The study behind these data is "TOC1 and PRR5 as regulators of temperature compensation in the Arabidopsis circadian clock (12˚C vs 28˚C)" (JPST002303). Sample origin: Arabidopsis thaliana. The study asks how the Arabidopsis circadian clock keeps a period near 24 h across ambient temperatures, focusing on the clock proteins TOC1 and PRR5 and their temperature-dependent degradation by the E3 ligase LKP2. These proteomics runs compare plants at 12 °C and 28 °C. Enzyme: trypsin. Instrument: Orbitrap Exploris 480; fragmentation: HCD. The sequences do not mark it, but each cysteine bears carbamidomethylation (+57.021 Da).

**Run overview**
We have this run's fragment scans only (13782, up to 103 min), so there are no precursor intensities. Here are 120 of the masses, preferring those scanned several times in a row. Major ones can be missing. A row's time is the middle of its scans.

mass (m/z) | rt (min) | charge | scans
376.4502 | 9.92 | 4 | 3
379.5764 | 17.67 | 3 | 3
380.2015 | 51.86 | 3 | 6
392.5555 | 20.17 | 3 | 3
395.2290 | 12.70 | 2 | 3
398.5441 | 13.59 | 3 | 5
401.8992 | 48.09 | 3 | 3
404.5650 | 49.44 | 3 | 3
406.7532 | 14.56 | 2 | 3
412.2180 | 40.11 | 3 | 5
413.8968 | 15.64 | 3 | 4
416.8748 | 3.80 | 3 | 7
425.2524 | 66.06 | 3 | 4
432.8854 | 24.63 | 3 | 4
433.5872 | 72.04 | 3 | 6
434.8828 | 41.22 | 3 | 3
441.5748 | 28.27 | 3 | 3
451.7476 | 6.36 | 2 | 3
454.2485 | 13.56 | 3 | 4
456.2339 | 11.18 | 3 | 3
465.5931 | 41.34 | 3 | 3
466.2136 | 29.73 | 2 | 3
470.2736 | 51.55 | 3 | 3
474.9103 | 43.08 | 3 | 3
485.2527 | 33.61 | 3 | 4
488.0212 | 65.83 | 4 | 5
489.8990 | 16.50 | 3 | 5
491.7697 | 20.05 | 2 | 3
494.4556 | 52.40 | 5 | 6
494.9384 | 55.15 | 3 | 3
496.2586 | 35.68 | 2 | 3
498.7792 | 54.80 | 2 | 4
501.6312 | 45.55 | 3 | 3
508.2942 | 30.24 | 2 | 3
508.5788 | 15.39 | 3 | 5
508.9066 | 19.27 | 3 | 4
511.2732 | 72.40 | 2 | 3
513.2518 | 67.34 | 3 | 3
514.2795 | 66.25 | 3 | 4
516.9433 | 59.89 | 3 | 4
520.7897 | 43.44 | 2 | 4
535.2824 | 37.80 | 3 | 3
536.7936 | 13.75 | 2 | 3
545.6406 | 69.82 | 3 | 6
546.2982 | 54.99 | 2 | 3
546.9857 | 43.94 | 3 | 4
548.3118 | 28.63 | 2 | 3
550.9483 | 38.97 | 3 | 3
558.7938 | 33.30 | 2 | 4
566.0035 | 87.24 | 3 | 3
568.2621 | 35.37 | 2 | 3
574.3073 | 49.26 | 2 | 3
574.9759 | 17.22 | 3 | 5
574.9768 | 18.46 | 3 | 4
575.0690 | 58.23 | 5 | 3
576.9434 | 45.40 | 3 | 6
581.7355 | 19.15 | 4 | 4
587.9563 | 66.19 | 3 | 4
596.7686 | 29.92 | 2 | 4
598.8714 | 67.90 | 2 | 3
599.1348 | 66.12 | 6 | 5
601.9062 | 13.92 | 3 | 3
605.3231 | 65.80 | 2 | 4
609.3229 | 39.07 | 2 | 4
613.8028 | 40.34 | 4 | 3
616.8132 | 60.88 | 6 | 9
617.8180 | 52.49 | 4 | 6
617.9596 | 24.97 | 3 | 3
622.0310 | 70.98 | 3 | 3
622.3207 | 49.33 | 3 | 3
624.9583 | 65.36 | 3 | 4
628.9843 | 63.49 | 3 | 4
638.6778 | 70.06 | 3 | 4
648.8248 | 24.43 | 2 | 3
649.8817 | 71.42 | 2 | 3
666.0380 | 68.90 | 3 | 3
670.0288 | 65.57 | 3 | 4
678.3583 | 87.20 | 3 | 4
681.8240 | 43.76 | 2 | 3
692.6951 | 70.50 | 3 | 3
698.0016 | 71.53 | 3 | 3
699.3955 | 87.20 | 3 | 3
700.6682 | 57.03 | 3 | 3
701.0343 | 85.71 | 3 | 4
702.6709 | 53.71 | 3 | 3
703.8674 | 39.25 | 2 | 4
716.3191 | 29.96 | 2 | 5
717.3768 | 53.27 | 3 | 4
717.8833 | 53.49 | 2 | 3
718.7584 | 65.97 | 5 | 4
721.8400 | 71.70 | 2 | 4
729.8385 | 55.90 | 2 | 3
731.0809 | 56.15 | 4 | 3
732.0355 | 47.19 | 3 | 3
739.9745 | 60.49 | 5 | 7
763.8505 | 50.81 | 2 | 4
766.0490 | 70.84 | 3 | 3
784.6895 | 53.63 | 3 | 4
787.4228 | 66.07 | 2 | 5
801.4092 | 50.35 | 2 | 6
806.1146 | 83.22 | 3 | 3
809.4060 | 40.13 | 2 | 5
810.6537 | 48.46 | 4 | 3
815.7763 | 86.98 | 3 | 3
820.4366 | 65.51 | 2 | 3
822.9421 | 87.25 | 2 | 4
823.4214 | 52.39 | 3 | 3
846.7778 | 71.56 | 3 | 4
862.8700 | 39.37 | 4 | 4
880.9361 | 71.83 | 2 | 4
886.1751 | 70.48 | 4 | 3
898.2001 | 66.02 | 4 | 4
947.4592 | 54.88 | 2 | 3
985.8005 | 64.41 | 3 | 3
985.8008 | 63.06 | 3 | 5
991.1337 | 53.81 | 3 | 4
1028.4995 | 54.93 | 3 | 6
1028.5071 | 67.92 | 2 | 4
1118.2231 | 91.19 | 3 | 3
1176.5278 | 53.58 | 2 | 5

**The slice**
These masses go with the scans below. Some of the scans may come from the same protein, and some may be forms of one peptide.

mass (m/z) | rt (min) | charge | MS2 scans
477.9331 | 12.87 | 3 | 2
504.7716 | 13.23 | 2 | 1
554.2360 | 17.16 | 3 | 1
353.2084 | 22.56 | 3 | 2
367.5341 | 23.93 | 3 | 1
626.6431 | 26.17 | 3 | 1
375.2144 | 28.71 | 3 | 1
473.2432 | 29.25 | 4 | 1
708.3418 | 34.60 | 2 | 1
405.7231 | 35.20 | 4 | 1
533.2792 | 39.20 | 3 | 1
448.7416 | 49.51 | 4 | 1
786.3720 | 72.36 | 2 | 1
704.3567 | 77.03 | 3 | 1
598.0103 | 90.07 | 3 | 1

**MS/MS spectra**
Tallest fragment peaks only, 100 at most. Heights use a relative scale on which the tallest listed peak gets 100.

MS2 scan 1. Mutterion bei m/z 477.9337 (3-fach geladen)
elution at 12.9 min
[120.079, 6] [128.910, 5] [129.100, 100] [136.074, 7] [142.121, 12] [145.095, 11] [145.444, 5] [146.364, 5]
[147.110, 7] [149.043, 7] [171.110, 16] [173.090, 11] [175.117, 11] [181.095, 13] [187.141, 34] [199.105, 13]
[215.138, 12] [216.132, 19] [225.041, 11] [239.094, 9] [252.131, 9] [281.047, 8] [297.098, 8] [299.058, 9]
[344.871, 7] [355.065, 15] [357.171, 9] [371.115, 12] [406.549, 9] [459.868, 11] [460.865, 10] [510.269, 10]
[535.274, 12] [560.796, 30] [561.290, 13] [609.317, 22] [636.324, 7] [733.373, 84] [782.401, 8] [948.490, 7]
First choice: LTPTASKPTTSTAR
Posterior probability: 99%
Also possible: none in contention
From: Flocculation FLO11-like protein (AXX17_At2g37080, A0A178VZ51)
Annotated peaks:
| m/z | ion |
|---|---|
| 175.117 | y1 |
| 187.141 | a2 |
| 215.138 | b2 |
| 357.171 | int(PTAS) |
| 406.549 | y12^3+ |
| 510.269 | y10^2+ |
| 535.274 | y5 |
| 560.796 | y11^2+ |
| 609.317 | y12^2+ |
| 636.324 | y6 |
| 733.373 | y7 |
| 948.490 | y9 |

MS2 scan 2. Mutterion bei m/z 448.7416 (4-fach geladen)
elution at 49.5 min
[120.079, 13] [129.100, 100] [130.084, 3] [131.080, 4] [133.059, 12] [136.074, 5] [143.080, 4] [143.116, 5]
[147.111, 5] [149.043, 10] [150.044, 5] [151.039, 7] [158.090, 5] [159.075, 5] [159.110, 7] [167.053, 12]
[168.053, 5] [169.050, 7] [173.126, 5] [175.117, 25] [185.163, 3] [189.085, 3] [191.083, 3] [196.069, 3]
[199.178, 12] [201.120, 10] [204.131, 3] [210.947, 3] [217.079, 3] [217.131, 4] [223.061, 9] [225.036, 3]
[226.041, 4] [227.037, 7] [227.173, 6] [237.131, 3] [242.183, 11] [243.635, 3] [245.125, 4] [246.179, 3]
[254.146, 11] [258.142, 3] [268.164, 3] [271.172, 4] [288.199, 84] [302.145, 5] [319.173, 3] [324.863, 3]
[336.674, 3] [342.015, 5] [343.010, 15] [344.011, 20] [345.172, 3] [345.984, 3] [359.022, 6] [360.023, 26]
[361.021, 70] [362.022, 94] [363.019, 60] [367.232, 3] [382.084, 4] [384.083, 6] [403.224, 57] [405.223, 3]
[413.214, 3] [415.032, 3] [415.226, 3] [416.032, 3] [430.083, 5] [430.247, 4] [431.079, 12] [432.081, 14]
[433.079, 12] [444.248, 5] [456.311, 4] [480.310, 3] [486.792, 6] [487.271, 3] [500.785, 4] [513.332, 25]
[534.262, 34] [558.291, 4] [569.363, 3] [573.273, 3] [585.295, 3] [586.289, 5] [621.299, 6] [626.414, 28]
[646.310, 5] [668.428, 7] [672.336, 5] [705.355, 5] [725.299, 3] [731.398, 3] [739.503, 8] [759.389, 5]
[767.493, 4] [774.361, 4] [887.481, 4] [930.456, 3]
First choice: IKTDKPFGINGSMDLR
Posterior probability: 99%
Also possible: none in contention
From: Photosystem II 10 kDa polypeptide, chloroplastic (PSBR, P27202)
Annotated peaks:
| m/z | ion |
|---|---|
| 120.079 | imm. F |
| 158.090 | y1-NH3 |
| 175.117 | y1 |
| 242.183 | b2 |
| 271.172 | y2-NH3 |
| 288.199 | y2 |
| 302.145 | y5-H2O^2+ |
| 345.172 | int(KTD) |
| 403.224 | y3 |
| 415.226 | int(PFGI) |
| 444.248 | b8^2+ |
| 500.785 | b9^2+ |
| 534.262 | y4 |
| 586.289 | int(PFGING) |
| 621.299 | y5 |
| 887.481 | b8 |

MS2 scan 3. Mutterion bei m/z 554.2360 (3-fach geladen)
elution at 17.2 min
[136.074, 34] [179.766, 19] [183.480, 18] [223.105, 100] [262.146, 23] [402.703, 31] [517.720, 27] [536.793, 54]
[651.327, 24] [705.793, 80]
First choice: SYGGFDDDQRGSNSR
Posterior probability: 60%
Also possible: none in contention
From: Eukaryotic translation initiation factor 4B2 (EIF4B2, Q9SAD7), if the peptide is right
Annotated peaks:
| m/z | ion |
|---|---|
| 136.074 | imm. Y |
| 223.105 | a2 |
| 262.146 | y2 |
| 402.703 | y7^2+ |
| 705.793 | y13^2+ |

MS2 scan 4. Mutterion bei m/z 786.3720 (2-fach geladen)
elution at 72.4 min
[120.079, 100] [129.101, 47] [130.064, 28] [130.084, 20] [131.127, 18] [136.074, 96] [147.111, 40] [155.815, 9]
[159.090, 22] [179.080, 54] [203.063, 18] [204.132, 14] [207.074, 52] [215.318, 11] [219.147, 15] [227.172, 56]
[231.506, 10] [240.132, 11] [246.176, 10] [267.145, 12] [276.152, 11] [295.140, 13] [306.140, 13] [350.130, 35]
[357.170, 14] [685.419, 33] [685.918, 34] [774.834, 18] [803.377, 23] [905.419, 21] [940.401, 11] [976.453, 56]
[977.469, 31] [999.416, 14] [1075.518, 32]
First choice: SDFFVAAQNCWVK
Posterior probability: 99%
Also possible: none in contention
From: Triosephosphate isomerase, cytosolic (CTIMC, P48491)
Annotated peaks:
| m/z | ion |
|---|---|
| 120.079 | imm. F |
| 129.101 | y1-H2O |
| 130.084 | y1-NH3 |
| 147.111 | y1 |
| 159.090 | imm. W |
| 203.063 | b2 |
| 246.176 | y2 |
| 350.130 | b3 |
| 905.419 | y7 |
| 976.453 | y8 |
| 1075.518 | y9 |

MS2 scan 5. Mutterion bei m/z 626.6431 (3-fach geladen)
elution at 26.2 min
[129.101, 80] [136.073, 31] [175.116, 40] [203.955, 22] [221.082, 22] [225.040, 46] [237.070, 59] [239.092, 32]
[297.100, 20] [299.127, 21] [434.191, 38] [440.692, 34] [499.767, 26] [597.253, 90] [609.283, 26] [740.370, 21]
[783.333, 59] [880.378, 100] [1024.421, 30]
First choice: KASKPTGPSGSPWYGSDR
Posterior probability: 60%
Also possible: none in contention
From: a variant or close relative of Chlorophyll a-b binding protein 2, chloroplastic (LHCB1.1, P0CJ48), if the peptide is right
Annotated peaks:
| m/z | ion |
|---|---|
| 136.073 | imm. Y |
| 175.116 | y1 |
| 299.127 | y5^2+ |
| 434.191 | y4 |
| 440.692 | y7^2+ |
| 499.767 | b11^2+ |
| 597.253 | y5 |
| 783.333 | y6 |
| 880.378 | y7 |
| 1024.421 | y9 |

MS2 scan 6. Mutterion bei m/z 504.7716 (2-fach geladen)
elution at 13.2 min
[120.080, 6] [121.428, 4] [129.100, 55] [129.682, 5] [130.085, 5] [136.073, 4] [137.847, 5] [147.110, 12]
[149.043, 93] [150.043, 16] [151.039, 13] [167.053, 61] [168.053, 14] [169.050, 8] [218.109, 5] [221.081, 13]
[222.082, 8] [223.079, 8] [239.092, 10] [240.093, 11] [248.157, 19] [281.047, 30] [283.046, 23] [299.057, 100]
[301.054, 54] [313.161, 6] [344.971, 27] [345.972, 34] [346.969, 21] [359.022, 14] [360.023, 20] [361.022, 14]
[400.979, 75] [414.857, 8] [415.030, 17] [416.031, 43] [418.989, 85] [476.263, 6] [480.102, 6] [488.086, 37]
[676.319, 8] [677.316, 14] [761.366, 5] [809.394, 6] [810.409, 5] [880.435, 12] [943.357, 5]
First choice: KADFAVETK
Posterior probability: 90%
Also possible: none in contention
From: Sucrase/ferredoxin-like family protein (At3g27570, F4IWK4)
Annotated peaks:
| m/z | ion |
|---|---|
| 120.080 | imm. F |
| 129.100 | y1-H2O |
| 130.085 | y1-NH3 |
| 147.110 | y1 |
| 248.157 | y2 |
| 476.263 | y4 |
| 761.366 | b7 |
| 809.394 | y7 |
| 880.435 | y8 |

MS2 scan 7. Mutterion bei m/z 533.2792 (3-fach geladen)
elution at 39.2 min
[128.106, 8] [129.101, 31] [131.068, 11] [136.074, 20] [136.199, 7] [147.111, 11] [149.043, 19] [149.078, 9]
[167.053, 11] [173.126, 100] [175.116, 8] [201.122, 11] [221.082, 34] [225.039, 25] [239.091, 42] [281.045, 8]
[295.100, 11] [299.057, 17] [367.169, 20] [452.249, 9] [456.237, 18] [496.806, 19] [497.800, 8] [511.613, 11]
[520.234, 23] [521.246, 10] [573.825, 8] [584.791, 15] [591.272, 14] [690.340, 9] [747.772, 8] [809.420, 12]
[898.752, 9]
First choice: SITQHIEVVAPM(ox)EK
Posterior probability: 90%
Also possible: none in contention
From: DEAD-box ATP-dependent RNA helicase 14 (RH14, Q8H136)
Annotated peaks:
| m/z | ion |
|---|---|
| 129.101 | y1-H2O |
| 147.111 | y1 |
| 173.126 | a2 |
| 201.122 | b2 |
| 367.169 | int(TQH) |
| 456.237 | y4-CH4SO |
| 520.234 | y4 |
| 584.791 | y10^2+ |
| 591.272 | y5 |
| 690.340 | y6 |
| 809.420 | b7 |

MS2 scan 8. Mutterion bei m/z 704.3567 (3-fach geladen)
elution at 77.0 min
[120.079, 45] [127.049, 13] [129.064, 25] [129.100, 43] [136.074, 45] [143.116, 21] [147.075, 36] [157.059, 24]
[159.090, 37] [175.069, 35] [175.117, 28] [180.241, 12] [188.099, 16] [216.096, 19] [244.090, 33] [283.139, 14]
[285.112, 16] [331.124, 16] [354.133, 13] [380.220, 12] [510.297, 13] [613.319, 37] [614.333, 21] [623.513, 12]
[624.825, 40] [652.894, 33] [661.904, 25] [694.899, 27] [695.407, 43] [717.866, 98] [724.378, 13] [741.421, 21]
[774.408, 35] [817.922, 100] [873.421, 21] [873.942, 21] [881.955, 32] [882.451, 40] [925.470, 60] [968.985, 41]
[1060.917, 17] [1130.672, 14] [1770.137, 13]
First choice: SSSSQSIWGGDREFLSIVR
Posterior probability: 90%
Also possible: none in contention
From: E3 ubiquitin-protein ligase UPL1 (UPL1, Q8GY23)
Annotated peaks:
| m/z | ion |
|---|---|
| 120.079 | imm. F |
| 147.075 | a2 |
| 157.059 | b2-H2O |
| 159.090 | imm. W |
| 175.069 | b2 |
| 175.117 | y1 |
| 188.099 | int(SQ-CO) |
| 216.096 | int(SQ) |
| 244.090 | b3-H2O |
| 331.124 | b4-H2O |
| 510.297 | y8^2+ |
| 624.825 | y11^2+ |
| 717.866 | y12^2+ |
| 774.408 | y13^2+ |
| 817.922 | y14^2+ |
| 881.955 | y15^2+ |
| 882.451 | y15^2+ isotope |
| 925.470 | y16^2+ |
| 968.985 | y17^2+ |

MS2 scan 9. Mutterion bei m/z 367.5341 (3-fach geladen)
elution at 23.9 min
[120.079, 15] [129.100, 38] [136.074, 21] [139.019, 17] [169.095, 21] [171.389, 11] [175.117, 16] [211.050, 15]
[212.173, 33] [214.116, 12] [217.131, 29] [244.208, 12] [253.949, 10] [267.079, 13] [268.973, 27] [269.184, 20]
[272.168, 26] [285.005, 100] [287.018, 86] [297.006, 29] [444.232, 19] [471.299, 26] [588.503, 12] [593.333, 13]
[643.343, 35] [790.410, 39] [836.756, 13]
First choice: VNPFGDAKPR
Posterior probability: 99%
Also possible: none in contention
From: Eukaryotic translation initiation factor 4B2 (EIF4B2, Q9SAD7) (or a close relative)
Annotated peaks:
| m/z | ion |
|---|---|
| 120.079 | imm. F |
| 175.117 | y1 |
| 214.116 | b2 |
| 272.168 | y2 |
| 444.232 | y8^2+ |
| 471.299 | y4 |
| 643.343 | y6 |
| 790.410 | y7 |

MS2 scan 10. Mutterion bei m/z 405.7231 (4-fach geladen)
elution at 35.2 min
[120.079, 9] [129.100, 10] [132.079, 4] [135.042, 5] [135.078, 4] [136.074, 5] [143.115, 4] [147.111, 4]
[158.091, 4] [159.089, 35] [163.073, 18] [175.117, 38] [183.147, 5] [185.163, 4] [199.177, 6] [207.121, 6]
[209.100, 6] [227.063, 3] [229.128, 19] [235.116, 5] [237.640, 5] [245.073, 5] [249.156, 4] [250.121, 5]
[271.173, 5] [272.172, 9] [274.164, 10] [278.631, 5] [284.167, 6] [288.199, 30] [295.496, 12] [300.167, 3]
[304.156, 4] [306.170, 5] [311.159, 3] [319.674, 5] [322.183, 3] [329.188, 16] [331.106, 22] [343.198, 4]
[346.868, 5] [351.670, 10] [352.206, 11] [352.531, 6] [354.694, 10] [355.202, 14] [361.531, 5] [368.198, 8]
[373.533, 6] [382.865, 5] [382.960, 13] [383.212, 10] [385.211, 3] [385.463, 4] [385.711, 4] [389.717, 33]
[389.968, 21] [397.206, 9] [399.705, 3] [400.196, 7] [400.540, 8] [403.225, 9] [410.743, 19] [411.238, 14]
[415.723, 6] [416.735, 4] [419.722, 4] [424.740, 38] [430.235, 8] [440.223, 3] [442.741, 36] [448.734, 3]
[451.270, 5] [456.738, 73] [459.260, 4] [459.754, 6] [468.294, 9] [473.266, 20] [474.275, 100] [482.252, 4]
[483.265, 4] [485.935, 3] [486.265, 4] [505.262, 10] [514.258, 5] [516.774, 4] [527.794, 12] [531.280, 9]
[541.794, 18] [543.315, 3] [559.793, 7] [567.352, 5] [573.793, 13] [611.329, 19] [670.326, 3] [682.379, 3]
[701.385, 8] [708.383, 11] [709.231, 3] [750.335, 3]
First choice: M(ox)RQNRPIPHWIR
Posterior probability: 99%
Also possible: none in contention
From: Large ribosomal subunit protein eL39z/eL39x (RPL39A, P51424)
Annotated peaks:
| m/z | ion |
|---|---|
| 158.091 | y1-NH3 |
| 159.089 | imm. W |
| 175.117 | y1 |
| 229.128 | y3-NH3^2+ |
| 237.640 | y3^2+ |
| 271.173 | y2-NH3 |
| 288.199 | y2 |
| 306.170 | y4^2+ |
| 351.670 | b5^2+ |
| 354.694 | y5^2+ |
| 368.198 | b3-CH4SO |
| 382.865 | b9^3+ |
| 389.717 | parent-CH4SO^4+ |
| 389.968 | parent-CH4SO^4+ isotope |
| 400.196 | b6^2+ |
| 411.238 | y6^2+ |
| 456.738 | b7^2+ |
| 474.275 | y3 |
| 505.262 | b8^2+ |
| 573.793 | b9^2+ |
| 611.329 | y4 |
| 708.383 | y5 |

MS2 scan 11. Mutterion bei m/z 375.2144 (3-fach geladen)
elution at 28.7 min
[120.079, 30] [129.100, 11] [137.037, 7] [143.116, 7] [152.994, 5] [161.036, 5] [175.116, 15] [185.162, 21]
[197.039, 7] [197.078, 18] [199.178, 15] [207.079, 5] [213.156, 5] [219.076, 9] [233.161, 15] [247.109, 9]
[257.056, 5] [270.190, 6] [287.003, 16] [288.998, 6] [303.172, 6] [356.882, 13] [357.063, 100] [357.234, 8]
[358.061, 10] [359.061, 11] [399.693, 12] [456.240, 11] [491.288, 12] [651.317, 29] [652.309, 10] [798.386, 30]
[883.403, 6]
First choice: VIIFCSTKR
Posterior probability: 99%
Also possible: none in contention
From: DEAD-box ATP-dependent RNA helicase 14 (RH14, Q8H136) (or a close relative)
Annotated peaks:
| m/z | ion |
|---|---|
| 120.079 | imm. F |
| 175.116 | y1 |
| 185.162 | a2 |
| 213.156 | b2 |
| 399.693 | y6^2+ |
| 456.240 | y7^2+ |
| 491.288 | y4 |
| 651.317 | y5 |
| 798.386 | y6 |

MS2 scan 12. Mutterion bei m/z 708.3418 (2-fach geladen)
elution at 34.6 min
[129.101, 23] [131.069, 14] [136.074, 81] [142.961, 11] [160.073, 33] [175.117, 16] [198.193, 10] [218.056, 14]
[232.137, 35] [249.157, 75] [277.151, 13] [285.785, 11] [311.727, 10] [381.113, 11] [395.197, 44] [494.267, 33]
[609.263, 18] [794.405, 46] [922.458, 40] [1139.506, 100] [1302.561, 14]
First choice: LYGCQSNVVYGR
Posterior probability: 99%
Also possible: none in contention
From: E3 ubiquitin-protein ligase UPL1 (UPL1, Q8GY23)
Annotated peaks:
| m/z | ion |
|---|---|
| 136.074 | imm. Y |
| 175.117 | y1 |
| 218.056 | int(GC) |
| 232.137 | y2 |
| 249.157 | a2 |
| 277.151 | b2 |
| 395.197 | y3 |
| 494.267 | y4 |
| 794.405 | y7 |
| 922.458 | y8 |
| 1139.506 | y10 |
| 1302.561 | y11 |

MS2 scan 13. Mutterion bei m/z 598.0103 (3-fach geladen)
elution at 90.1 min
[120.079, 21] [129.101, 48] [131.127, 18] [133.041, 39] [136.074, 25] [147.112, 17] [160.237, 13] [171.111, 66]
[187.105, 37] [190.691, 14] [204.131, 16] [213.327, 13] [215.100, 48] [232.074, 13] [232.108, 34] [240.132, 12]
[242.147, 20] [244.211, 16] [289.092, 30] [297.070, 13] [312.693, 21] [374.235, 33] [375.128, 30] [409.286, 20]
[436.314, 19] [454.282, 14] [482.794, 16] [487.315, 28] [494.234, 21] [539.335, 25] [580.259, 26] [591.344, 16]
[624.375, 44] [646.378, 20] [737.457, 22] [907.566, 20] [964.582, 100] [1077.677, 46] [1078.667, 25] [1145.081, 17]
First choice: LGACVDVLGGLIHIGLGK
Posterior probability: 99%
Also possible: none in contention
From: Cell wall-plasma membrane linker protein (CWLP, A0A1I9LSA3)
Annotated peaks:
| m/z | ion |
|---|---|
| 129.101 | y1-H2O |
| 133.041 | imm. C(cam) |
| 147.112 | y1 |
| 171.111 | b2 |
| 187.105 | y2-NH3 |
| 204.131 | y2 |
| 215.100 | int(VD) |
| 232.074 | int(AC) |
| 242.147 | b3 |
| 289.092 | int(GAC) |
| 312.693 | y6^2+ |
| 374.235 | y4 |
| 375.128 | int(CVD) |
| 454.282 | y9^2+ |
| 482.794 | y10^2+ |
| 487.315 | y5 |
| 539.335 | y11^2+ |
| 624.375 | y6 |
| 646.378 | y13^2+ |
| 737.457 | y7 |
| 907.566 | y9 |
| 964.582 | y10 |
| 1077.677 | y11 |

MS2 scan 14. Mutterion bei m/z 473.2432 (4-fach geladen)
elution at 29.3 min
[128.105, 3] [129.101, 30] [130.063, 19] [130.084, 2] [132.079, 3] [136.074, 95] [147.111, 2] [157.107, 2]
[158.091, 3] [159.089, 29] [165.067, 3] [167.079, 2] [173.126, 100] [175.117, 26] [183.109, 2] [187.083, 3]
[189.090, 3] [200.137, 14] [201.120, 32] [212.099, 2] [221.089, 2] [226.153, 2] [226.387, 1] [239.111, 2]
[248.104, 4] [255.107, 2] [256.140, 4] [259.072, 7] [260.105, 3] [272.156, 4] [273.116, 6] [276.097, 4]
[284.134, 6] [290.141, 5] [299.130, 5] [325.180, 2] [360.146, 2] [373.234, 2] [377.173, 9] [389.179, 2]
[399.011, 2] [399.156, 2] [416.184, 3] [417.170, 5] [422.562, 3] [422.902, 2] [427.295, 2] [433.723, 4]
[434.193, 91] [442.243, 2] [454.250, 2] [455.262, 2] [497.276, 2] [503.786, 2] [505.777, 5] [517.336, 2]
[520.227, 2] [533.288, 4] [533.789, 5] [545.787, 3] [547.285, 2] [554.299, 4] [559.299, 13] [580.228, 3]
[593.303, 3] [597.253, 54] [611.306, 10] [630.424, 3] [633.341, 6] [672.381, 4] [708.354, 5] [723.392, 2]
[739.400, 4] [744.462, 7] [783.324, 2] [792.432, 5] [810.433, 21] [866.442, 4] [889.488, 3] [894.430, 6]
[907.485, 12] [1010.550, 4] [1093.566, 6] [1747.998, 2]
First choice: TVAKPKGPSGSPWYGSDR
Posterior probability: 90%
Also possible: none in contention
From: Chlorophyll a-b binding protein 2, chloroplastic (LHCB1.1, P0CJ48) (or a close relative)
Annotated peaks:
| m/z | ion |
|---|---|
| 136.074 | imm. Y |
| 157.107 | y1-H2O |
| 158.091 | y1-NH3 |
| 159.089 | imm. W |
| 173.126 | a2 |
| 175.117 | y1 |
| 183.109 | b2-H2O |
| 189.090 | y3^2+ |
| 200.137 | int(AK) |
| 201.120 | b2 |
| 221.089 | int(YG) |
| 226.153 | int(KP) |
| 256.140 | int(PW-CO) |
| 272.156 | b3 |
| 273.116 | y2-NH3 |
| 284.134 | int(PW) |
| 290.141 | y2 |
| 299.130 | y5^2+ |
| 360.146 | y3-NH3 |
| 377.173 | y3 |
| 416.184 | y4-H2O |
| 417.170 | y4-NH3 |
| 434.193 | y4 |
| 505.777 | b11^2+ |
| 545.787 | b12-NH3^2+ |
| 554.299 | b12^2+ |
| 580.228 | y5-NH3 |
| 597.253 | y5 |
| 783.324 | y6 |
| 1010.550 | b11 |

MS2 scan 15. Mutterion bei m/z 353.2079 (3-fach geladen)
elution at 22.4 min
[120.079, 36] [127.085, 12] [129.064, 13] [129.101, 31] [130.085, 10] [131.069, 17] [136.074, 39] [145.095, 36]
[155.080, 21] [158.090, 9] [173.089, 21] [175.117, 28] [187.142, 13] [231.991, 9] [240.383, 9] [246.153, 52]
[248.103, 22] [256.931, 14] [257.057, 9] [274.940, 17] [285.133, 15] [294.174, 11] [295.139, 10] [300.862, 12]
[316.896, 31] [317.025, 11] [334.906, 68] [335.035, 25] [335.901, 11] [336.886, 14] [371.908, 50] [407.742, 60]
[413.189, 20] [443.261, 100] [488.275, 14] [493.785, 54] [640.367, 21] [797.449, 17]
First choice: ATAGLRLEAR
Posterior probability: 99%
Also possible: none in contention
From: Photosystem I reaction center subunit psaK, chloroplastic (PSAK, Q9SUI5)
Annotated peaks:
| m/z | ion |
|---|---|
| 129.064 | int(AG) |
| 145.095 | a2 |
| 155.080 | b2-H2O |
| 158.090 | y1-NH3 |
| 173.089 | b2 |
| 175.117 | y1 |
| 246.153 | y2 |
| 407.742 | y7^2+ |
| 443.261 | y8^2+ |
| 488.275 | y4 |
| 493.785 | y9^2+ |
| 797.449 | y7-NH3 |

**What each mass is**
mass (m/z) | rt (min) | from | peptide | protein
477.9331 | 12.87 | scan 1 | LTPTASKPTTSTAR | Flocculation FLO11-like protein (A0A178VZ51)
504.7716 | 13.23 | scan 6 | KADFAVETK | Sucrase/ferredoxin-like family protein (F4IWK4)
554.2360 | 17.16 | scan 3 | SYGGFDDDQRGSNSR (uncertain) | EIF4B2, if the peptide is right
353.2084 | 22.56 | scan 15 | ATAGLRLEAR | PSAK
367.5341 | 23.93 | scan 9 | VNPFGDAKPR | EIF4B2 (or a close relative)
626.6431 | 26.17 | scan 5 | KASKPTGPSGSPWYGSDR (uncertain) | a variant or close relative of LHCB1.1, if the peptide is right
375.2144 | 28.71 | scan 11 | VIIFCSTKR | RH14 (or a close relative)
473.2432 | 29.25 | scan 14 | TVAKPKGPSGSPWYGSDR | LHCB1.1 (or a close relative)
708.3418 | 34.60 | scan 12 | LYGCQSNVVYGR | UPL1
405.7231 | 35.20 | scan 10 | M(ox)RQNRPIPHWIR | RPL39A
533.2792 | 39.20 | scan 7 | SITQHIEVVAPM(ox)EK | RH14
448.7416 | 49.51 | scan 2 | IKTDKPFGINGSMDLR | PSBR
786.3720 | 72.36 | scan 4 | SDFFVAAQNCWVK | CTIMC
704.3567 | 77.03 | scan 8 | SSSSQSIWGGDREFLSIVR | UPL1
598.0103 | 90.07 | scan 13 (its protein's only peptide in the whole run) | LGACVDVLGGLIHIGLGK | CWLP (rests on one peptide)

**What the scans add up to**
- Scans 7 and 11: 2 peptides of DEAD-box ATP-dependent RNA helicase 14 (RH14, Q8H136). These scans cover residues 376-389 and 406-414 of its 619 residues. 1 of the peptides could also come from a close relative.
- Scans 8 and 12: 2 peptides of E3 ubiquitin-protein ligase UPL1 (UPL1, Q8GY23). These scans cover residues 926-944 and 2857-2868 of its 3681 residues.